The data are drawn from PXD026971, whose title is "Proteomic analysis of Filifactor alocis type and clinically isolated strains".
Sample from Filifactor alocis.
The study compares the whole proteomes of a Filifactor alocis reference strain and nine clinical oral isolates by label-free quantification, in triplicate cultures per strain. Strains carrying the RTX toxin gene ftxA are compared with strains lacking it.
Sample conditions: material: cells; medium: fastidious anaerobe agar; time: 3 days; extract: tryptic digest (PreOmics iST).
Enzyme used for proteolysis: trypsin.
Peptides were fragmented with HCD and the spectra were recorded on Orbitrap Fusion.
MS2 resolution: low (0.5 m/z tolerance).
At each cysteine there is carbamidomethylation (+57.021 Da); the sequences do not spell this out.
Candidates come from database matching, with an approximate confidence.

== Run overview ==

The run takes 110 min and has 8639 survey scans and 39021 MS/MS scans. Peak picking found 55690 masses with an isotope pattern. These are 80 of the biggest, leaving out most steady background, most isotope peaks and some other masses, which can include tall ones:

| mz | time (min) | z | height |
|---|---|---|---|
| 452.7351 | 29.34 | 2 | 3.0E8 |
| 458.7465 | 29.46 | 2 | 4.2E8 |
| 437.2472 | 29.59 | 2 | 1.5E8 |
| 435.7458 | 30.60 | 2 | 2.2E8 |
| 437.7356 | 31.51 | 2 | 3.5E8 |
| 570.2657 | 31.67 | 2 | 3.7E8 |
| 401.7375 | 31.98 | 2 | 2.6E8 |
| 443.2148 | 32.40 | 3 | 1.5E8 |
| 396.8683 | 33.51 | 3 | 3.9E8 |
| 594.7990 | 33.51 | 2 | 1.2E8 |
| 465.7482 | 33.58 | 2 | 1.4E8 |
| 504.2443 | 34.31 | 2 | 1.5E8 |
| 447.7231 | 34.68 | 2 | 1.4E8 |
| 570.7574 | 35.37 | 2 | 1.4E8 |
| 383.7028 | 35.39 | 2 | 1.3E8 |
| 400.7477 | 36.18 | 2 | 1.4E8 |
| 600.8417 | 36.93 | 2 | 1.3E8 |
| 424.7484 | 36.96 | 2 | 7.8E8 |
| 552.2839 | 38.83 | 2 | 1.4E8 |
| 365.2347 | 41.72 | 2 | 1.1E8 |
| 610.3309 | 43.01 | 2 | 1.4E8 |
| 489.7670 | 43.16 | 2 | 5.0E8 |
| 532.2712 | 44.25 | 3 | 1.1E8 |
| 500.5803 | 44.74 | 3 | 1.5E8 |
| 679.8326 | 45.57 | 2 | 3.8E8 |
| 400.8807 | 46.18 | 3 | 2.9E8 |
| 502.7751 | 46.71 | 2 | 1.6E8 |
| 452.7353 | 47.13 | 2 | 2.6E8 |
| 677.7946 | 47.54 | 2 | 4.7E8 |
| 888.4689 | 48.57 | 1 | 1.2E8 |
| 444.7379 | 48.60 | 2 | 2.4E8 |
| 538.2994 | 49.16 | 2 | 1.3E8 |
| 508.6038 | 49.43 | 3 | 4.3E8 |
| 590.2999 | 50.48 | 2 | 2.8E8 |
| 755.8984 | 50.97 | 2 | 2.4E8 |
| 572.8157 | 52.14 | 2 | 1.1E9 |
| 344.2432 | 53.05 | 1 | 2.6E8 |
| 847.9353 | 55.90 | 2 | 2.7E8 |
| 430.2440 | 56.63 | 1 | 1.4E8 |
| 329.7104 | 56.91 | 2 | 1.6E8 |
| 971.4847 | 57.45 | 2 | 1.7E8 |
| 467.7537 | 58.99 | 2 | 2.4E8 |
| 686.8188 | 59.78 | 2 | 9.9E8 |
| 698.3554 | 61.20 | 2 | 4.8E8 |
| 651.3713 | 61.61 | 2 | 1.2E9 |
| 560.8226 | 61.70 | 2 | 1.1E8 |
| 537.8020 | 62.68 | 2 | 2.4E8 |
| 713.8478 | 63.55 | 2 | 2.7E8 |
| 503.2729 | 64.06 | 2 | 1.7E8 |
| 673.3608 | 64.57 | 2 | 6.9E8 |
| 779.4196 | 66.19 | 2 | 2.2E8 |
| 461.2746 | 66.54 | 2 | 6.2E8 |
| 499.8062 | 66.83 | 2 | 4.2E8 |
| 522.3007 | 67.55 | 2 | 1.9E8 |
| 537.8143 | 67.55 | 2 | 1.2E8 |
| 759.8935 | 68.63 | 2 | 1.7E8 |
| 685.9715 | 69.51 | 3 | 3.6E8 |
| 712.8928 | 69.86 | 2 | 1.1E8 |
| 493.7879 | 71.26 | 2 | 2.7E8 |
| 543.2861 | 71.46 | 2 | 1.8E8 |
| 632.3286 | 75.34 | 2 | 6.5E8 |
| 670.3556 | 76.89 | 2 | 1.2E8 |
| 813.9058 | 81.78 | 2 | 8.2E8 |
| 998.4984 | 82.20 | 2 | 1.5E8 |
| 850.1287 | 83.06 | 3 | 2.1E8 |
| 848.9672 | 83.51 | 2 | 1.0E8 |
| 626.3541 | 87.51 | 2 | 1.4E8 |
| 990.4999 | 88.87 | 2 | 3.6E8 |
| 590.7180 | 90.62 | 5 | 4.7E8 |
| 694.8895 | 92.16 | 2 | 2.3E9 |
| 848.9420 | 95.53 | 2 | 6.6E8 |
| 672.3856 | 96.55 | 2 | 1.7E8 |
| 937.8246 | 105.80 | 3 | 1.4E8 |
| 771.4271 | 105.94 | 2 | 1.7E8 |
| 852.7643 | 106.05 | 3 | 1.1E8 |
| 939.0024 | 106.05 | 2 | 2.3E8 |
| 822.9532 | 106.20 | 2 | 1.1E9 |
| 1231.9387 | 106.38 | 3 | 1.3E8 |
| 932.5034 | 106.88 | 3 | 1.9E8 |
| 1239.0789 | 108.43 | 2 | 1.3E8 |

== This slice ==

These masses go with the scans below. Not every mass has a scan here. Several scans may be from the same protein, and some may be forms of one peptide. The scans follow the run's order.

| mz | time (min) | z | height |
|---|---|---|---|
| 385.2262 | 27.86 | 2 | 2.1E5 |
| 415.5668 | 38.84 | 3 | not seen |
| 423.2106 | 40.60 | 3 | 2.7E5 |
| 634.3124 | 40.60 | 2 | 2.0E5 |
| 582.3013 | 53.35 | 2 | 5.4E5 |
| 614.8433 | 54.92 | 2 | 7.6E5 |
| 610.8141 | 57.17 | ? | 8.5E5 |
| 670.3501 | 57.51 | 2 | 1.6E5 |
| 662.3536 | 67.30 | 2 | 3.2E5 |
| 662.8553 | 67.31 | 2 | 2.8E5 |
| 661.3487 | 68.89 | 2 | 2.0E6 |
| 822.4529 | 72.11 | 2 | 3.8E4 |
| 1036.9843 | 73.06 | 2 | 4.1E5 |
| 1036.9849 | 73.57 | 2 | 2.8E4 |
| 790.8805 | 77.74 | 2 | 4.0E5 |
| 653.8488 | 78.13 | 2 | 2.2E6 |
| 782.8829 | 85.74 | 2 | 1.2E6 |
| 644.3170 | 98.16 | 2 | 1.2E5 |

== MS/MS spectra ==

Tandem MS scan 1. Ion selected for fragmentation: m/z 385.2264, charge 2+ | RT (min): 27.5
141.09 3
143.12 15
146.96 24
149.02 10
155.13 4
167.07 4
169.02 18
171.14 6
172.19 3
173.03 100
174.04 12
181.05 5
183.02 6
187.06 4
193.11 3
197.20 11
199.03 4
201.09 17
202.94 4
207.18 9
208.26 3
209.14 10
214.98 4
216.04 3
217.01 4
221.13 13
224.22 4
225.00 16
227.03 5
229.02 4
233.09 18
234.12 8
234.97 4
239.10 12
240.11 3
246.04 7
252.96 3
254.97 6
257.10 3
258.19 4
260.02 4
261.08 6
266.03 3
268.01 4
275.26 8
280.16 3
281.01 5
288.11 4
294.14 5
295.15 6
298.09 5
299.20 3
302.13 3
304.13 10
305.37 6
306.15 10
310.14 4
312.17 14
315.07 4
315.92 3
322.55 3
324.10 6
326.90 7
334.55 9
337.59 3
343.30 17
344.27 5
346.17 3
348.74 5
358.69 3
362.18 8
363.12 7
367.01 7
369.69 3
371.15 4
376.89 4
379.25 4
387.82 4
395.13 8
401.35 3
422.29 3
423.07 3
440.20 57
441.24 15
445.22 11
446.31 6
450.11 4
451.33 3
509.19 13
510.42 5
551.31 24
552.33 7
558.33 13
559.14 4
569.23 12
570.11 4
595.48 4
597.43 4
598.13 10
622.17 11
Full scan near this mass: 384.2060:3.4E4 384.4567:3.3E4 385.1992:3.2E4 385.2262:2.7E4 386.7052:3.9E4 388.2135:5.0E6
What it could be:
1. TVEPPVK, probability 99%
Annotation:
m/z 146.96: y1
m/z 246.04: y2
m/z 343.30: y3
m/z 440.20: y4
m/z 569.23: y5
m/z 201.09: b2
m/z 183.02: b2-18
m/z 312.17: b3-18
m/z 173.03: a2
m/z 302.13: a3
m/z 441.24: y4 isotope
m/z 570.11: y5 isotope

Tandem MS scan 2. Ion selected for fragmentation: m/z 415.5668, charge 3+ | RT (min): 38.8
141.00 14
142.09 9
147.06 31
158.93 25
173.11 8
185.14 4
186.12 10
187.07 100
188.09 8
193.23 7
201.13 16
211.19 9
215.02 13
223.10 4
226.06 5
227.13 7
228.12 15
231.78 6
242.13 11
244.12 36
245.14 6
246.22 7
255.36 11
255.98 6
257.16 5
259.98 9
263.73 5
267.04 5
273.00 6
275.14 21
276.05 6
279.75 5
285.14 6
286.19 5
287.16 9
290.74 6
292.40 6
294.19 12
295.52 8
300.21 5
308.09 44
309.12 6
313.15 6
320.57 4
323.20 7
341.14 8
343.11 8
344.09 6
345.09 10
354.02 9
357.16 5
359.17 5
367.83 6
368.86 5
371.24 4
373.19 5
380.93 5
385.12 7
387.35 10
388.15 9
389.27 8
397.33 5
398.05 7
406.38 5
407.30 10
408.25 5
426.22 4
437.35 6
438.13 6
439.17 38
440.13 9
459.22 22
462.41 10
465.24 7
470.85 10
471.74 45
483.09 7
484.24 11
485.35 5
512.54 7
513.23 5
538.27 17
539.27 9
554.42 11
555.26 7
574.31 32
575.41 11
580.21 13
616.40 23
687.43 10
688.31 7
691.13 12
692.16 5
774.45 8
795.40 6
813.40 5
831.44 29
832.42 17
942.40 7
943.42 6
What it could be:
1. ADVQGSIDAIKK, probability 99%
Annotation:
m/z 147.06: y1
m/z 275.14: y2
m/z 459.22: y4
m/z 574.31: y5
m/z 687.43: y6
m/z 774.45: y7
m/z 831.44: y8
m/z 187.07: b2
m/z 371.24: y3-17
m/z 575.41: y5 isotope
m/z 832.42: y8 isotope

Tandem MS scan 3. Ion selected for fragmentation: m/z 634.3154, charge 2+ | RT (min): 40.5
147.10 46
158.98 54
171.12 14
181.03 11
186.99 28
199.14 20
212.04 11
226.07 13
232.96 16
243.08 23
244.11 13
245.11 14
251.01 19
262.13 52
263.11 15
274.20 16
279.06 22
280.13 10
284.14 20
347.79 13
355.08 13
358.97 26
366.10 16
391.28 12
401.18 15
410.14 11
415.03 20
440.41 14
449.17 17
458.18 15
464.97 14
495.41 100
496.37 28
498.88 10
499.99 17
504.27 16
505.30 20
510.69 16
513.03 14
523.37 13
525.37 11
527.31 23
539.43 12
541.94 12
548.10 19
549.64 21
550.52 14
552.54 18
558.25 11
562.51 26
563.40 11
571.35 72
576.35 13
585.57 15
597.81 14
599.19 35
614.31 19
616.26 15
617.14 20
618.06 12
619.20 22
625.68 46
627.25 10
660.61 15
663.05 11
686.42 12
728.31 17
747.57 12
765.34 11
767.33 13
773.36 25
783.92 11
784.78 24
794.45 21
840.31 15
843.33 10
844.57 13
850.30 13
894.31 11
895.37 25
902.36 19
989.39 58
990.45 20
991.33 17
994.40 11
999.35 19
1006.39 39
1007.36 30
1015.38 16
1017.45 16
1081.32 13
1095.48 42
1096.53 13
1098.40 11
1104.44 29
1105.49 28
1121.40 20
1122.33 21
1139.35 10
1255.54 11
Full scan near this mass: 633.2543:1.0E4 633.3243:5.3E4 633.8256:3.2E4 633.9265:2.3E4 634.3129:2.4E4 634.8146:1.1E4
What it could be:
1. YDSELRLEDK, probability 99%
Annotation:
m/z 147.10: y1
m/z 262.13: y2
m/z 504.27: y4
m/z 773.36: y6
m/z 902.36: y7
m/z 989.39: y8
m/z 495.41: y8^2+
m/z 279.06: b2
m/z 366.10: b3
m/z 1006.39: b8
m/z 1121.40: b9
m/z 251.01: a2
m/z 1104.44: y9 or b9-17
m/z 625.68: p-18^2+
m/z 990.45: y8 isotope
m/z 1007.36: b8 isotope

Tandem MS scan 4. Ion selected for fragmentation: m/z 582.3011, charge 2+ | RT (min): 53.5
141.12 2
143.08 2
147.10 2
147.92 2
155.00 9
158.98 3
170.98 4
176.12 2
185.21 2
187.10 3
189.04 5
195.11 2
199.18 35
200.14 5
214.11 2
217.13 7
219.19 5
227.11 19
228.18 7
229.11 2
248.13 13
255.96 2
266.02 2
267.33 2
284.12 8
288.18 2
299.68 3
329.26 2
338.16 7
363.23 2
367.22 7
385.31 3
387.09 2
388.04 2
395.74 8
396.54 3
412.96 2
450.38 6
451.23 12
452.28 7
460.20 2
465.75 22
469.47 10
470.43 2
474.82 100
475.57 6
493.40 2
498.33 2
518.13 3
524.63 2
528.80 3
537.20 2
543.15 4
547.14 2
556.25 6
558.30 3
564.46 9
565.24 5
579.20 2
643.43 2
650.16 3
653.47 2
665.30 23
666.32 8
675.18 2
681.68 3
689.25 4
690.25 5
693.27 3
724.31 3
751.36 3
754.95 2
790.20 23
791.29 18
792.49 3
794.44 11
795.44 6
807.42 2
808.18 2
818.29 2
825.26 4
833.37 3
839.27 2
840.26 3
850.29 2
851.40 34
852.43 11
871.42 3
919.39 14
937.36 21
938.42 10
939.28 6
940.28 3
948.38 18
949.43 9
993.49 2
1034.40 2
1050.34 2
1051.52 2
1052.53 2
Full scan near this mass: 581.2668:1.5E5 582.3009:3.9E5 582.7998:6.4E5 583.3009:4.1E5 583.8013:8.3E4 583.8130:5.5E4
What it could be:
1. ILFPNESDTK, probability 99%
Annotation:
m/z 147.10: y1
m/z 248.13: y2
m/z 693.27: y6
m/z 790.20: y7
m/z 937.36: y8
m/z 469.47: y8^2+
m/z 227.11: b2
m/z 919.39: y8-18
m/z 199.18: a2
m/z 938.42: y8 isotope

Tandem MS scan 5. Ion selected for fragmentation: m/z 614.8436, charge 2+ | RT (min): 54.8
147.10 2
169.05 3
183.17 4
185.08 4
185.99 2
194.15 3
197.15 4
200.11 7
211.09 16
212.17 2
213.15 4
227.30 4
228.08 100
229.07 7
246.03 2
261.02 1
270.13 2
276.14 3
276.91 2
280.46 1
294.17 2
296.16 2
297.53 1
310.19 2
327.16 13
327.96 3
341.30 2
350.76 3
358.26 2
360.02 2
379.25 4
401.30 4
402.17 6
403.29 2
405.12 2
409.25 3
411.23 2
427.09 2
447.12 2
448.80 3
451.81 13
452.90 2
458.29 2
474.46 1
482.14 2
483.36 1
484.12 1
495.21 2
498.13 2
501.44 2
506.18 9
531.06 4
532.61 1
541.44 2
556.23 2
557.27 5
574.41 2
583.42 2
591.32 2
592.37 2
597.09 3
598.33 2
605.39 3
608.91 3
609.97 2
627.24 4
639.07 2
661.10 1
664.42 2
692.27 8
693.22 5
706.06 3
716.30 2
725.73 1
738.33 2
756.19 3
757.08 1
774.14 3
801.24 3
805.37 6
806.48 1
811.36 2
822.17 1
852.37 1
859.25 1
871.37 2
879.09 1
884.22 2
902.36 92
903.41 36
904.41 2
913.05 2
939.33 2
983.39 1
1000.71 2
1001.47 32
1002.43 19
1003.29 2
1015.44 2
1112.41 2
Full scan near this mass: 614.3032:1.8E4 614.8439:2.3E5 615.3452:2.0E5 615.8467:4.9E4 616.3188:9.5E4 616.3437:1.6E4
What it could be:
1. VQVPISVTEEK, probability 99%
Annotation:
m/z 147.10: y1
m/z 276.14: y2
m/z 405.12: y3
m/z 506.18: y4
m/z 605.39: y5
m/z 692.27: y6
m/z 805.37: y7
m/z 902.36: y8
m/z 451.81: y8^2+
m/z 1001.47: y9
m/z 228.08: b2
m/z 327.16: b3
m/z 211.09: b2-17
m/z 200.11: a2
m/z 903.41: y8 isotope
m/z 1002.43: y9 isotope

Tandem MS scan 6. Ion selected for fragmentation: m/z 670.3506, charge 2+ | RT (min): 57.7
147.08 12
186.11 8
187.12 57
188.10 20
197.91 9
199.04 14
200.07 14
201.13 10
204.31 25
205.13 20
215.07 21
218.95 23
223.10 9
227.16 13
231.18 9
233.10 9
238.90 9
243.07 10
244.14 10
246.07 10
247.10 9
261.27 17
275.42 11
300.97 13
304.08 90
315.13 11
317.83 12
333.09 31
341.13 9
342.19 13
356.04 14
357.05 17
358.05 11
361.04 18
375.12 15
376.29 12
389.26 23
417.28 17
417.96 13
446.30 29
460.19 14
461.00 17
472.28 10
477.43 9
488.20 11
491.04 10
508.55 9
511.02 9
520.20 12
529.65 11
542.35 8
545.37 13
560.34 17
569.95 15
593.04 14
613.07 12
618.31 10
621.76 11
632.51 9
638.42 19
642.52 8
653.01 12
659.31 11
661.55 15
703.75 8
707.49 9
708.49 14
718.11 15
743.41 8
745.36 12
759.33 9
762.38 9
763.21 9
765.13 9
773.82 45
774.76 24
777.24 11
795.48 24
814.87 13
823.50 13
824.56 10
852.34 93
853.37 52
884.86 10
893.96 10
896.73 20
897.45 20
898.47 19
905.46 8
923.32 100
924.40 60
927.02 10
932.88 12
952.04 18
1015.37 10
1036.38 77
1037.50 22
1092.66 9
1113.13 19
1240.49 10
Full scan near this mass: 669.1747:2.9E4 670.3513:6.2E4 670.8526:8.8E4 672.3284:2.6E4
What it could be:
1. VGM(+15.99)IAGSYVLEGK, probability 99%
Annotation:
m/z 147.08: y1
m/z 333.09: y3
m/z 446.30: y4
m/z 708.49: y6
m/z 852.34: y8
m/z 923.32: y9
m/z 1036.38: y10
m/z 1240.49: y12
m/z 304.08: b3
m/z 417.28: b4
m/z 488.20: b5
m/z 186.11: y2-18
m/z 187.12: y2-17
m/z 315.13: y3-18
m/z 460.19: a5
m/z 389.26: a4 or y7-18^2+
m/z 545.37: y5 or b6
m/z 777.24: b8-18 or y7-18
m/z 795.48: y7 or b8
m/z 661.55: p-18^2+
m/z 853.37: y8 isotope
m/z 924.40: y9 isotope
m/z 1037.50: y10 isotope

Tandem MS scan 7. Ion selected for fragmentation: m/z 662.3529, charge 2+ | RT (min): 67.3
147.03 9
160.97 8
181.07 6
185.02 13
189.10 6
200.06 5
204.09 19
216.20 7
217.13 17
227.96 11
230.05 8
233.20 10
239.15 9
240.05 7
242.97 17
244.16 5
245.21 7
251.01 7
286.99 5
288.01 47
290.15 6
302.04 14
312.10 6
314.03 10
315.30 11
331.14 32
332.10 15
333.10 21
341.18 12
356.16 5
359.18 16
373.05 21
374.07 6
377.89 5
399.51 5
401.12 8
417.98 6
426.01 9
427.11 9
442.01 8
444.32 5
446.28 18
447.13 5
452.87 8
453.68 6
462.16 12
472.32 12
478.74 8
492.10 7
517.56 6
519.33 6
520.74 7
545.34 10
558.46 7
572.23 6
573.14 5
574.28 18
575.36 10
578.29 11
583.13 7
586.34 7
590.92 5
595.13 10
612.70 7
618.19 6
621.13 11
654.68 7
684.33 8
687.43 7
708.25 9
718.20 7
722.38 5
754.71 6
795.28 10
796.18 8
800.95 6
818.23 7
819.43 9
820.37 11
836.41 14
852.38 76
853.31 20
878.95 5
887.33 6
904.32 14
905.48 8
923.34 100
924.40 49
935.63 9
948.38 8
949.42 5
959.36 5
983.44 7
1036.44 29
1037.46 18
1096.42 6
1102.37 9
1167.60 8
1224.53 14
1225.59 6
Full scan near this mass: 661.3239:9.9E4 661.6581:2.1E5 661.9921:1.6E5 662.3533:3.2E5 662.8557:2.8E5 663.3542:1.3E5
Against scan 6, this peptide measures about 16.00 Da lighter. The peaks in common include that scan's y1, y3, y4, y6, y8, y9 and y10. Moved by the same mass: scan 6's b3 to 288.01, b4 to 401.12, b5 to 472.32, y12 to 1224.53.
What it could be:
1. VGMIAGSYVLEGK, probability 99%
Annotation:
m/z 147.03: y1
m/z 204.09: y2
m/z 333.10: y3
m/z 446.28: y4
m/z 545.34: y5
m/z 708.25: y6
m/z 795.28: y7
m/z 852.38: y8
m/z 923.34: y9
m/z 462.16: y9^2+
m/z 1036.44: y10
m/z 1167.60: y11
m/z 1224.53: y12
m/z 288.01: b3
m/z 401.12: b4
m/z 472.32: b5
m/z 1102.37: b11-18
m/z 373.05: a4
m/z 444.32: a5
m/z 447.13: y4 isotope
m/z 853.31: y8 isotope
m/z 924.40: y9 isotope
m/z 1037.46: y10 isotope
m/z 1225.59: y12 isotope

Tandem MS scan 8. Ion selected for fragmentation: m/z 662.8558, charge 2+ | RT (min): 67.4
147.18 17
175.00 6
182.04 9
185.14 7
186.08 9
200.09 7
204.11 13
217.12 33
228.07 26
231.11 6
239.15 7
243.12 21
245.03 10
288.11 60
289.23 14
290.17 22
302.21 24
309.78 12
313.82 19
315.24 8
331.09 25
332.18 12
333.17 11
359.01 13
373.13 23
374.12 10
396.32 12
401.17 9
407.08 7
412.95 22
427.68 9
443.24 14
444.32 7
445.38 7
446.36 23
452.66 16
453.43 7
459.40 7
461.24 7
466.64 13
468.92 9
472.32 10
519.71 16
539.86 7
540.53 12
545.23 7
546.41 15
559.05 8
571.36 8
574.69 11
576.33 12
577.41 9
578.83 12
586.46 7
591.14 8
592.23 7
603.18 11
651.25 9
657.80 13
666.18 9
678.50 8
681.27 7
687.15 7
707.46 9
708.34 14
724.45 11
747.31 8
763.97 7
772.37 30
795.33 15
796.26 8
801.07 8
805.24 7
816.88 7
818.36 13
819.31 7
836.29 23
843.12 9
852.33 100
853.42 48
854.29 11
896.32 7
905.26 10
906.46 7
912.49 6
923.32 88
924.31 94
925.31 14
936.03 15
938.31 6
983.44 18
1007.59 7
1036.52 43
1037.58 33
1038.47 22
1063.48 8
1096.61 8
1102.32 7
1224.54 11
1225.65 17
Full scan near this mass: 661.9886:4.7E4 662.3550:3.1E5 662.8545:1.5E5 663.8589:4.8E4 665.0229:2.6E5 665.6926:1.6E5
What it could be:
1. VGMIAGSYVLEGK as its M+1 isotope, probability 99%
Annotation:
m/z 147.18: y1
m/z 204.11: y2
m/z 446.36: y4
m/z 545.23: y5
m/z 708.34: y6
m/z 795.33: y7
m/z 852.33: y8
m/z 923.32: y9
m/z 1036.52: y10
m/z 1224.54: y12
m/z 288.11: b3
m/z 401.17: b4
m/z 472.32: b5
m/z 186.08: y2-18
m/z 373.13: a4
m/z 796.26: y7 isotope
m/z 853.42: y8 isotope
m/z 1037.58: y10 isotope

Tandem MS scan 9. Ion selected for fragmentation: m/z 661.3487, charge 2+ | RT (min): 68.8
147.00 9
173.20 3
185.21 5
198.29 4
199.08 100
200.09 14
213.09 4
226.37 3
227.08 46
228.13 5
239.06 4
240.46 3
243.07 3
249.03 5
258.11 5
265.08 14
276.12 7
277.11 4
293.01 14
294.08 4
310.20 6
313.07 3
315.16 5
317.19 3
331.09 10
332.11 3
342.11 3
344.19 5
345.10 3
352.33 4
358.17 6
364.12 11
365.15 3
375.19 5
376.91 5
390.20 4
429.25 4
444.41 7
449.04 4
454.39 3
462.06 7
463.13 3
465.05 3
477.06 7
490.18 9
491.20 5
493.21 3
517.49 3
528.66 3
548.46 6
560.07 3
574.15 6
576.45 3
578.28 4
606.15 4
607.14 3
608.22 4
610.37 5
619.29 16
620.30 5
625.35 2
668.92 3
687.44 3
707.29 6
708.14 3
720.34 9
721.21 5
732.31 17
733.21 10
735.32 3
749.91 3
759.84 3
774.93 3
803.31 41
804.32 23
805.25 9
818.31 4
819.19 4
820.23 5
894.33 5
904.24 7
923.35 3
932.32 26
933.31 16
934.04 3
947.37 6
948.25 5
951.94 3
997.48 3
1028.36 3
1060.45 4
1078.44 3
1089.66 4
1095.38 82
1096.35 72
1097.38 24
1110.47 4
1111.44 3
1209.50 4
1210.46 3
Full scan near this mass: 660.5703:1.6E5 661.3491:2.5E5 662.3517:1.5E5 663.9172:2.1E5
What it could be:
1. IIYEAIEDVEK, probability 99%
Annotation:
m/z 147.00: y1
m/z 276.12: y2
m/z 375.19: y3
m/z 490.18: y4
m/z 619.29: y5
m/z 732.31: y6
m/z 803.31: y7
m/z 932.32: y8
m/z 1095.38: y9
m/z 227.08: b2
m/z 390.20: b3
m/z 947.37: b8
m/z 258.11: y2-18
m/z 1078.44: y9-17
m/z 1028.36: b9-18
m/z 199.08: a2
m/z 620.30: y5 isotope
m/z 733.21: y6 isotope
m/z 804.32: y7 isotope
m/z 933.31: y8 isotope
m/z 1096.35: y9 isotope

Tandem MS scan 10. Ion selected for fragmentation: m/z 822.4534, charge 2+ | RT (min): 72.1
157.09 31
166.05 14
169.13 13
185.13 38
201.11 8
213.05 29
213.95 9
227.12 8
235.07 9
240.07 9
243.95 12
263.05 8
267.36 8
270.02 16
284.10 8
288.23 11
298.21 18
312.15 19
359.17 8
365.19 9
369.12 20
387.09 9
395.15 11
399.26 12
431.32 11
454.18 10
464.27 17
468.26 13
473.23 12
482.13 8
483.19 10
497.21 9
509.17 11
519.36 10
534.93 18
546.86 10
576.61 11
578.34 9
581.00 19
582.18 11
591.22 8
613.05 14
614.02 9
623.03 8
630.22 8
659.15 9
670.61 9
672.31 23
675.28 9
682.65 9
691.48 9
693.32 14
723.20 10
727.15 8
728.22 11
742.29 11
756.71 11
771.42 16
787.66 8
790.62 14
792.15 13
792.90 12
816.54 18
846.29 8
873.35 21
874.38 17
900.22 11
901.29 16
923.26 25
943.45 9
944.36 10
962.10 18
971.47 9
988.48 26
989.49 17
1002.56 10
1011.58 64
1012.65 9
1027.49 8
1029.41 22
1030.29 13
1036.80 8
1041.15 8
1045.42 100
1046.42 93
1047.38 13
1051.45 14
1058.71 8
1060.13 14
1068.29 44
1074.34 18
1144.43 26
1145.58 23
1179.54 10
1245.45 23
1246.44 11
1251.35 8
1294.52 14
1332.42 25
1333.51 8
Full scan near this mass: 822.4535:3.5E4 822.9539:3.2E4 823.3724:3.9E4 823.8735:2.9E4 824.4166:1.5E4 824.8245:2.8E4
What it could be:
1. VIVSTVGDGTLENAIR, probability 99%
Annotation:
m/z 288.23: y2
m/z 359.17: y3
m/z 473.23: y4
m/z 816.54: y7
m/z 873.35: y8
m/z 988.48: y9
m/z 1045.42: y10
m/z 1144.43: y11
m/z 1245.45: y12
m/z 623.03: y12^2+
m/z 1332.42: y13
m/z 213.05: b2
m/z 312.15: b3
m/z 399.26: b4
m/z 771.42: b8
m/z 157.09: y1-18
m/z 270.02: y2-18
m/z 1027.49: y10-18
m/z 482.13: b5-18
m/z 185.13: a2
m/z 284.10: a3
m/z 989.49: y9 isotope
m/z 1145.58: y11 isotope
m/z 1246.44: y12 isotope
m/z 1333.51: y13 isotope

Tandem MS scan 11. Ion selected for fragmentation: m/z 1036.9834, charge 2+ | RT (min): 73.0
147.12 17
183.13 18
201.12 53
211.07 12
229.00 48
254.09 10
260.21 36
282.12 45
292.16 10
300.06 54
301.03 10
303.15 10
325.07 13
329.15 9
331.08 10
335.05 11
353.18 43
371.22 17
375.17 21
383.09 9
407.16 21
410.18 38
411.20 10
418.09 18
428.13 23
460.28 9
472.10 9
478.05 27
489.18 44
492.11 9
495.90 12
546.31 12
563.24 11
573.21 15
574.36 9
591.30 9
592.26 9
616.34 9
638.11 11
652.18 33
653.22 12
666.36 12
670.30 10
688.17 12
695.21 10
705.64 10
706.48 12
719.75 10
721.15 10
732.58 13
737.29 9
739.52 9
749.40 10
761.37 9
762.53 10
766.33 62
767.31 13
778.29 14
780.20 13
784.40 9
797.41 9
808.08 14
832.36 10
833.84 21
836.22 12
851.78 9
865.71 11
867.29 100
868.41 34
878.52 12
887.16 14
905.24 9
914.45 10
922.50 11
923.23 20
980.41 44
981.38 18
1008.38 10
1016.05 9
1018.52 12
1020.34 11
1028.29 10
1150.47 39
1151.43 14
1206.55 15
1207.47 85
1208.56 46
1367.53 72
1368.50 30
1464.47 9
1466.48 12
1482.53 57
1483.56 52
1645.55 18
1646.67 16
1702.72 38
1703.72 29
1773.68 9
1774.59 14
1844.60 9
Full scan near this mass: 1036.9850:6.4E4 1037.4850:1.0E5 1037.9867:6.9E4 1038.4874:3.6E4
What it could be:
1. EVAAGYDCGIGLTNYNDIK, probability 99%
Annotation:
m/z 147.12: y1
m/z 260.21: y2
m/z 375.17: y3
m/z 489.18: y4
m/z 652.18: y5
m/z 766.33: y6
m/z 867.29: y7
m/z 980.41: y8
m/z 1150.47: y10
m/z 1207.47: y11
m/z 1367.53: y12
m/z 1482.53: y13
m/z 1645.55: y14
m/z 1702.72: y15
m/z 851.78: y15^2+
m/z 1773.68: y16
m/z 229.00: b2
m/z 300.06: b3
m/z 371.22: b4
m/z 428.13: b5
m/z 591.30: b6
m/z 923.23: b9
m/z 1206.55: b12
m/z 472.10: y4-17
m/z 211.07: b2-18
m/z 282.12: b3-18
m/z 353.18: b4-18
m/z 410.18: b5-18
m/z 573.21: b6-18
m/z 688.17: b7-18
m/z 905.24: b9-18
m/z 201.12: a2
m/z 563.24: a6
m/z 1008.38: a10
m/z 411.20: b5-18 isotope
m/z 653.22: y5 isotope
m/z 767.31: y6 isotope
m/z 868.41: y7 isotope
m/z 981.38: y8 isotope
m/z 1151.43: y10 isotope
m/z 1208.56: y11 isotope
m/z 1368.50: y12 isotope
m/z 1483.56: y13 isotope
m/z 1646.67: y14 isotope
m/z 1703.72: y15 isotope

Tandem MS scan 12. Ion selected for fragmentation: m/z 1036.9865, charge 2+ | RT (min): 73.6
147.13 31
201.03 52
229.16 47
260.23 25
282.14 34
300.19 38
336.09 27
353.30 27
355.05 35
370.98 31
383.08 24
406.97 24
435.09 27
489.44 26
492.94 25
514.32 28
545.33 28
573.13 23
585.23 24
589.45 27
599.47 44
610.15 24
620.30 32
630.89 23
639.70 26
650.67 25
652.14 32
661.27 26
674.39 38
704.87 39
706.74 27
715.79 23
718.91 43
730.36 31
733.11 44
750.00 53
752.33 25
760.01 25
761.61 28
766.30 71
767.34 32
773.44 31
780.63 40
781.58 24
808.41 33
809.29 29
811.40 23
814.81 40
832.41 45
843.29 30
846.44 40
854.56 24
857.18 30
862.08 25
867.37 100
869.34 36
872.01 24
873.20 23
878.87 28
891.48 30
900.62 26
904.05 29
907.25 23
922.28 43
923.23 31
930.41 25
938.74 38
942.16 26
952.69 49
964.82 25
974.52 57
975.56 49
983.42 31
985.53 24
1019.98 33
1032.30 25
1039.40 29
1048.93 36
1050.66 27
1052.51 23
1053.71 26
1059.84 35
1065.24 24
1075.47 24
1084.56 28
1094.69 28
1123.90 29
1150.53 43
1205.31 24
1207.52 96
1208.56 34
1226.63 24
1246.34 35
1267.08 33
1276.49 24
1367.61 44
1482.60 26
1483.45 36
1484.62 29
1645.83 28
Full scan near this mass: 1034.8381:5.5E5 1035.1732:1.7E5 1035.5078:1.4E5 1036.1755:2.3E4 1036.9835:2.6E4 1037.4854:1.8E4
Same precursor as scan 11. Recurring here: that scan's y5, y6, y7, y10, y11, y12, y13 and y14.
What it could be:
1. EVAAGYDCGIGLTNYNDIK, probability 99%
Annotation:
m/z 147.13: y1
m/z 260.23: y2
m/z 652.14: y5
m/z 766.30: y6
m/z 867.37: y7
m/z 1150.53: y10
m/z 1207.52: y11
m/z 1367.61: y12
m/z 1482.60: y13
m/z 1645.83: y14
m/z 229.16: b2
m/z 300.19: b3
m/z 282.14: b3-18
m/z 573.13: b6-18
m/z 1075.47: b11-18
m/z 201.03: a2
m/z 767.34: y6 isotope
m/z 1208.56: y11 isotope

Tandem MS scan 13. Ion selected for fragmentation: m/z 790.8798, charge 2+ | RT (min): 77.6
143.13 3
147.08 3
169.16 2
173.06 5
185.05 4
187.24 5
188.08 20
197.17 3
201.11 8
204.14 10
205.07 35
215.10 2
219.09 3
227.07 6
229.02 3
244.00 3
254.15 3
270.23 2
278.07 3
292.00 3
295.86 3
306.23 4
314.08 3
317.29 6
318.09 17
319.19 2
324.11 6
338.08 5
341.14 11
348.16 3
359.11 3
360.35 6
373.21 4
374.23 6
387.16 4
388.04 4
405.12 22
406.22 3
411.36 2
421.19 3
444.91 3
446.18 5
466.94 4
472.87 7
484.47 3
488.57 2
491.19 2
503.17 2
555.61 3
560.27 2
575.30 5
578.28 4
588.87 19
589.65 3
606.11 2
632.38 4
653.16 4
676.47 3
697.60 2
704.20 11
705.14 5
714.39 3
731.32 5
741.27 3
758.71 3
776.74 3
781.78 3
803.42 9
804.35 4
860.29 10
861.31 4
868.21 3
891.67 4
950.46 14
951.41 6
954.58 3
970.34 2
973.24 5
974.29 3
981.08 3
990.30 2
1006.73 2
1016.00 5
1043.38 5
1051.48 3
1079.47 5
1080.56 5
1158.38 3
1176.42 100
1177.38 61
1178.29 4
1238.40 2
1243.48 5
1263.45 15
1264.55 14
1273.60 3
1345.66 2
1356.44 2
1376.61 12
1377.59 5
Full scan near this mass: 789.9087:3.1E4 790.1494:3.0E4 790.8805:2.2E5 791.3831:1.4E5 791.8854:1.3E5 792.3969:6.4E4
What it could be:
1. GM(+15.99)LSPEFVEEELGK, probability 99%
Annotation:
m/z 147.08: y1
m/z 204.14: y2
m/z 317.29: y3
m/z 446.18: y4
m/z 575.30: y5
m/z 704.20: y6
m/z 803.42: y7
m/z 950.46: y8
m/z 1079.47: y9
m/z 1176.42: y10
m/z 588.87: y10^2+
m/z 1263.45: y11
m/z 1376.61: y12
m/z 205.07: b2
m/z 318.09: b3
m/z 405.12: b4
m/z 1377.59: b12
m/z 387.16: b4-18
m/z 406.22: b4 isotope
m/z 705.14: y6 isotope
m/z 804.35: y7 isotope
m/z 951.41: y8 isotope
m/z 1177.38: y10 isotope

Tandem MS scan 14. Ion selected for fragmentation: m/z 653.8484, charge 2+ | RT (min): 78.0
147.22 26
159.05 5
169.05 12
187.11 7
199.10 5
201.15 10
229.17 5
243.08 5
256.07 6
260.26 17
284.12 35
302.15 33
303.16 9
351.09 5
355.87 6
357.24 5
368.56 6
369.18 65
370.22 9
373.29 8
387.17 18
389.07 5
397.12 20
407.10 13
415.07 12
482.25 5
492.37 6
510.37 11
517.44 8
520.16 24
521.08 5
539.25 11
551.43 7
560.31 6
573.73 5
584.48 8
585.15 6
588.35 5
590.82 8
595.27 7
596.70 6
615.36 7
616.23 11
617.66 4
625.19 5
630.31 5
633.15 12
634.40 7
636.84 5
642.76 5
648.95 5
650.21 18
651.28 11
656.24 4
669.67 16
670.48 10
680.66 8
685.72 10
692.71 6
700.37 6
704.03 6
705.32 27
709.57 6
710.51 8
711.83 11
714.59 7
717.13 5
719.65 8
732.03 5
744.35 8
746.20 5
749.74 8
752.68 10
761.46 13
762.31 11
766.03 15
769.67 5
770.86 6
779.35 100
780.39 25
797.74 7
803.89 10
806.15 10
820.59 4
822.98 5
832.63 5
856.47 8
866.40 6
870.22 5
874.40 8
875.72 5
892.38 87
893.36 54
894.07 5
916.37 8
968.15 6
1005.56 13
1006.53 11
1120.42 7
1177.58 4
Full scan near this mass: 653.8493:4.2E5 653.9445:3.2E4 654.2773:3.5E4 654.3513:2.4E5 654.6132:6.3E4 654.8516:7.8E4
What it could be:
1. EGDIIENYIIK, probability 99%
Annotation:
m/z 147.22: y1
m/z 260.26: y2
m/z 373.29: y3
m/z 650.21: y5
m/z 779.35: y6
m/z 892.38: y7
m/z 1005.56: y8
m/z 1177.58: y10
m/z 187.11: b2
m/z 302.15: b3
m/z 415.07: b4
m/z 243.08: y2-17
m/z 761.46: y6-18
m/z 874.40: y7-18
m/z 169.05: b2-18
m/z 284.12: b3-18
m/z 397.12: b4-18
m/z 916.37: b8-18
m/z 159.05: a2
m/z 387.17: a4
m/z 780.39: y6 isotope
m/z 893.36: y7 isotope

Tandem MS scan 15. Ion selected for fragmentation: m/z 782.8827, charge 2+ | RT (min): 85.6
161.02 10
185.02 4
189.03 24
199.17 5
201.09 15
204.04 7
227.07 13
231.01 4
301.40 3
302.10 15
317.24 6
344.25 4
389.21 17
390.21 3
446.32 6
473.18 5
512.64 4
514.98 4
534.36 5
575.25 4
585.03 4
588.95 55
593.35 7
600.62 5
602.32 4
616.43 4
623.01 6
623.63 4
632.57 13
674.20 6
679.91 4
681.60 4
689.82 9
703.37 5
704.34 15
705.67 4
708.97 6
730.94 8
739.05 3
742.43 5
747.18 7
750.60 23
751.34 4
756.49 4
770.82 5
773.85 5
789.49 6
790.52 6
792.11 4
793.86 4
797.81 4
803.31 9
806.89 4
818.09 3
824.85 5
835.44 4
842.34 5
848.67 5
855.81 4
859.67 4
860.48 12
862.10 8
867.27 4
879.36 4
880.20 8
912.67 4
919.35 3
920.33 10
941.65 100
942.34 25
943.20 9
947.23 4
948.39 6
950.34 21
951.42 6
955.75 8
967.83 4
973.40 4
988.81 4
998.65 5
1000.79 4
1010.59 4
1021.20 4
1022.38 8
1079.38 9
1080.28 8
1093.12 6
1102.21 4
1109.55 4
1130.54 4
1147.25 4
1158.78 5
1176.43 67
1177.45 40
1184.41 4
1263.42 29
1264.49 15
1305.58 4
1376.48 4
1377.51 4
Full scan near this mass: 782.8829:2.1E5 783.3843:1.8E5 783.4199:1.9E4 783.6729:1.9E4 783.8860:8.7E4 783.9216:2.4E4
Against scan 13, the neutral mass is about 15.99 Da lighter. Shared peaks include scan 13's y6, y7, y8, y9, y10, y10^2+, y11 and y12. Shifted by that mass: scan 13's b2 to 189.03, b3 to 302.10, b4 to 389.21.
What it could be:
1. GMLSPEFVEEELGK, probability 99%
Annotation:
m/z 204.04: y2
m/z 317.24: y3
m/z 446.32: y4
m/z 575.25: y5
m/z 704.34: y6
m/z 803.31: y7
m/z 950.34: y8
m/z 1079.38: y9
m/z 1176.43: y10
m/z 588.95: y10^2+
m/z 1263.42: y11
m/z 632.57: y11^2+
m/z 1376.48: y12
m/z 189.03: b2
m/z 302.10: b3
m/z 389.21: b4
m/z 161.02: a2
m/z 390.21: b4 isotope
m/z 951.42: y8 isotope
m/z 1080.28: y9 isotope
m/z 1177.45: y10 isotope
m/z 1264.49: y11 isotope

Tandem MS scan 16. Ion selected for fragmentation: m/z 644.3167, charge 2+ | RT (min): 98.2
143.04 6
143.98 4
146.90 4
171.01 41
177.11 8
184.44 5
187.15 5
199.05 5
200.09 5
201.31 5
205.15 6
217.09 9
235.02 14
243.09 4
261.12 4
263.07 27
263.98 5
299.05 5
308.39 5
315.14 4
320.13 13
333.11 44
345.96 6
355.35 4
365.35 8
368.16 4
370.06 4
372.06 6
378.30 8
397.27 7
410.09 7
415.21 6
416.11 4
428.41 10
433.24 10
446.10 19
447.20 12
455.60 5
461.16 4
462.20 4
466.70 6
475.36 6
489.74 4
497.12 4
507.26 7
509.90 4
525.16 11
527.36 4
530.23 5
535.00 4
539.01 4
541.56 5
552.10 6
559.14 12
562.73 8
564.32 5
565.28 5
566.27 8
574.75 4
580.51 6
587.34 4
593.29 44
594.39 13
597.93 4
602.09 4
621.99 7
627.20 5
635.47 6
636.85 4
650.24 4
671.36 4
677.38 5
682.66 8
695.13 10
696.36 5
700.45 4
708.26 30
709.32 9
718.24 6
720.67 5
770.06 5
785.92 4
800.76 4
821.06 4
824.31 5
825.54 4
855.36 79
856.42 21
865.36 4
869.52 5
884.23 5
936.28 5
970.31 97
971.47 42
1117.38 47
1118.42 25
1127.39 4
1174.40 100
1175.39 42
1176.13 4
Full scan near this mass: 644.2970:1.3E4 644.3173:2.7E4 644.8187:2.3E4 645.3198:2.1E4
What it could be:
1. LGFDFDFLGEK, probability 99%
Annotation:
m/z 333.11: y3
m/z 446.10: y4
m/z 593.29: y5
m/z 708.26: y6
m/z 855.36: y7
m/z 428.41: y7^2+
m/z 970.31: y8
m/z 1117.38: y9
m/z 559.14: y9^2+
m/z 1174.40: y10
m/z 171.01: b2
m/z 433.24: b4
m/z 695.13: b6
m/z 315.14: y3-18
m/z 824.31: b7-18
m/z 143.04: a2
m/z 594.39: y5 isotope
m/z 709.32: y6 isotope
m/z 856.42: y7 isotope
m/z 971.47: y8 isotope
m/z 1118.42: y9 isotope
m/z 1175.39: y10 isotope

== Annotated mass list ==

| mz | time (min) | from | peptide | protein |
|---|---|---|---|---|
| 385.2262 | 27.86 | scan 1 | TVEPPVK | mutL |
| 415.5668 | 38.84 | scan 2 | ADVQGSIDAIKK | infB |
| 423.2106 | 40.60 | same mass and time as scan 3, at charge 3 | YDSELRLEDK | mutL |
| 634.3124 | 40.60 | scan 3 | YDSELRLEDK | mutL |
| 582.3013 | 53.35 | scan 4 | ILFPNESDTK | mutL |
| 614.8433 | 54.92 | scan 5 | VQVPISVTEEK | mutL |
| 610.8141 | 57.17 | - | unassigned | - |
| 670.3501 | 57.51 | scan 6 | VGM(+15.99)IAGSYVLEGK | infB |
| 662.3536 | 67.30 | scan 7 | VGMIAGSYVLEGK | infB |
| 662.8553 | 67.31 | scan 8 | VGMIAGSYVLEGK as its M+1 isotope | infB |
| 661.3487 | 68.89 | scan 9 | IIYEAIEDVEK | infB |
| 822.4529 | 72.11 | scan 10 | VIVSTVGDGTLENAIR | mutL |
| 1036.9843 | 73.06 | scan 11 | EVAAGYDCGIGLTNYNDIK | infB |
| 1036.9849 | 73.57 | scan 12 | EVAAGYDCGIGLTNYNDIK | infB |
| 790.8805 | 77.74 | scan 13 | GM(+15.99)LSPEFVEEELGK | infB |
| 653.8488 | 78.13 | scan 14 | EGDIIENYIIK | infB |
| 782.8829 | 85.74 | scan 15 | GMLSPEFVEEELGK | infB |
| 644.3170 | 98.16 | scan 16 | LGFDFDFLGEK | mutL |

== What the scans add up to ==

- Scans 1, 3, 4, 5, 10 and 16: 6 peptides of DNA mismatch repair protein MutL (mutL, D6GSL2). These scans cover residues 196-211, 310-319, 347-364, 389-398 and 564-574 of its 677 residues.
- Scans 2, 6, 7, 8, 9, 11, 12, 13, 14 and 15: 6 peptides of Translation initiation factor IF-2 (infB, D6GRX2). These scans cover residues 566-577, 641-651, 655-668, 680-692 and 725-754 of its 759 residues.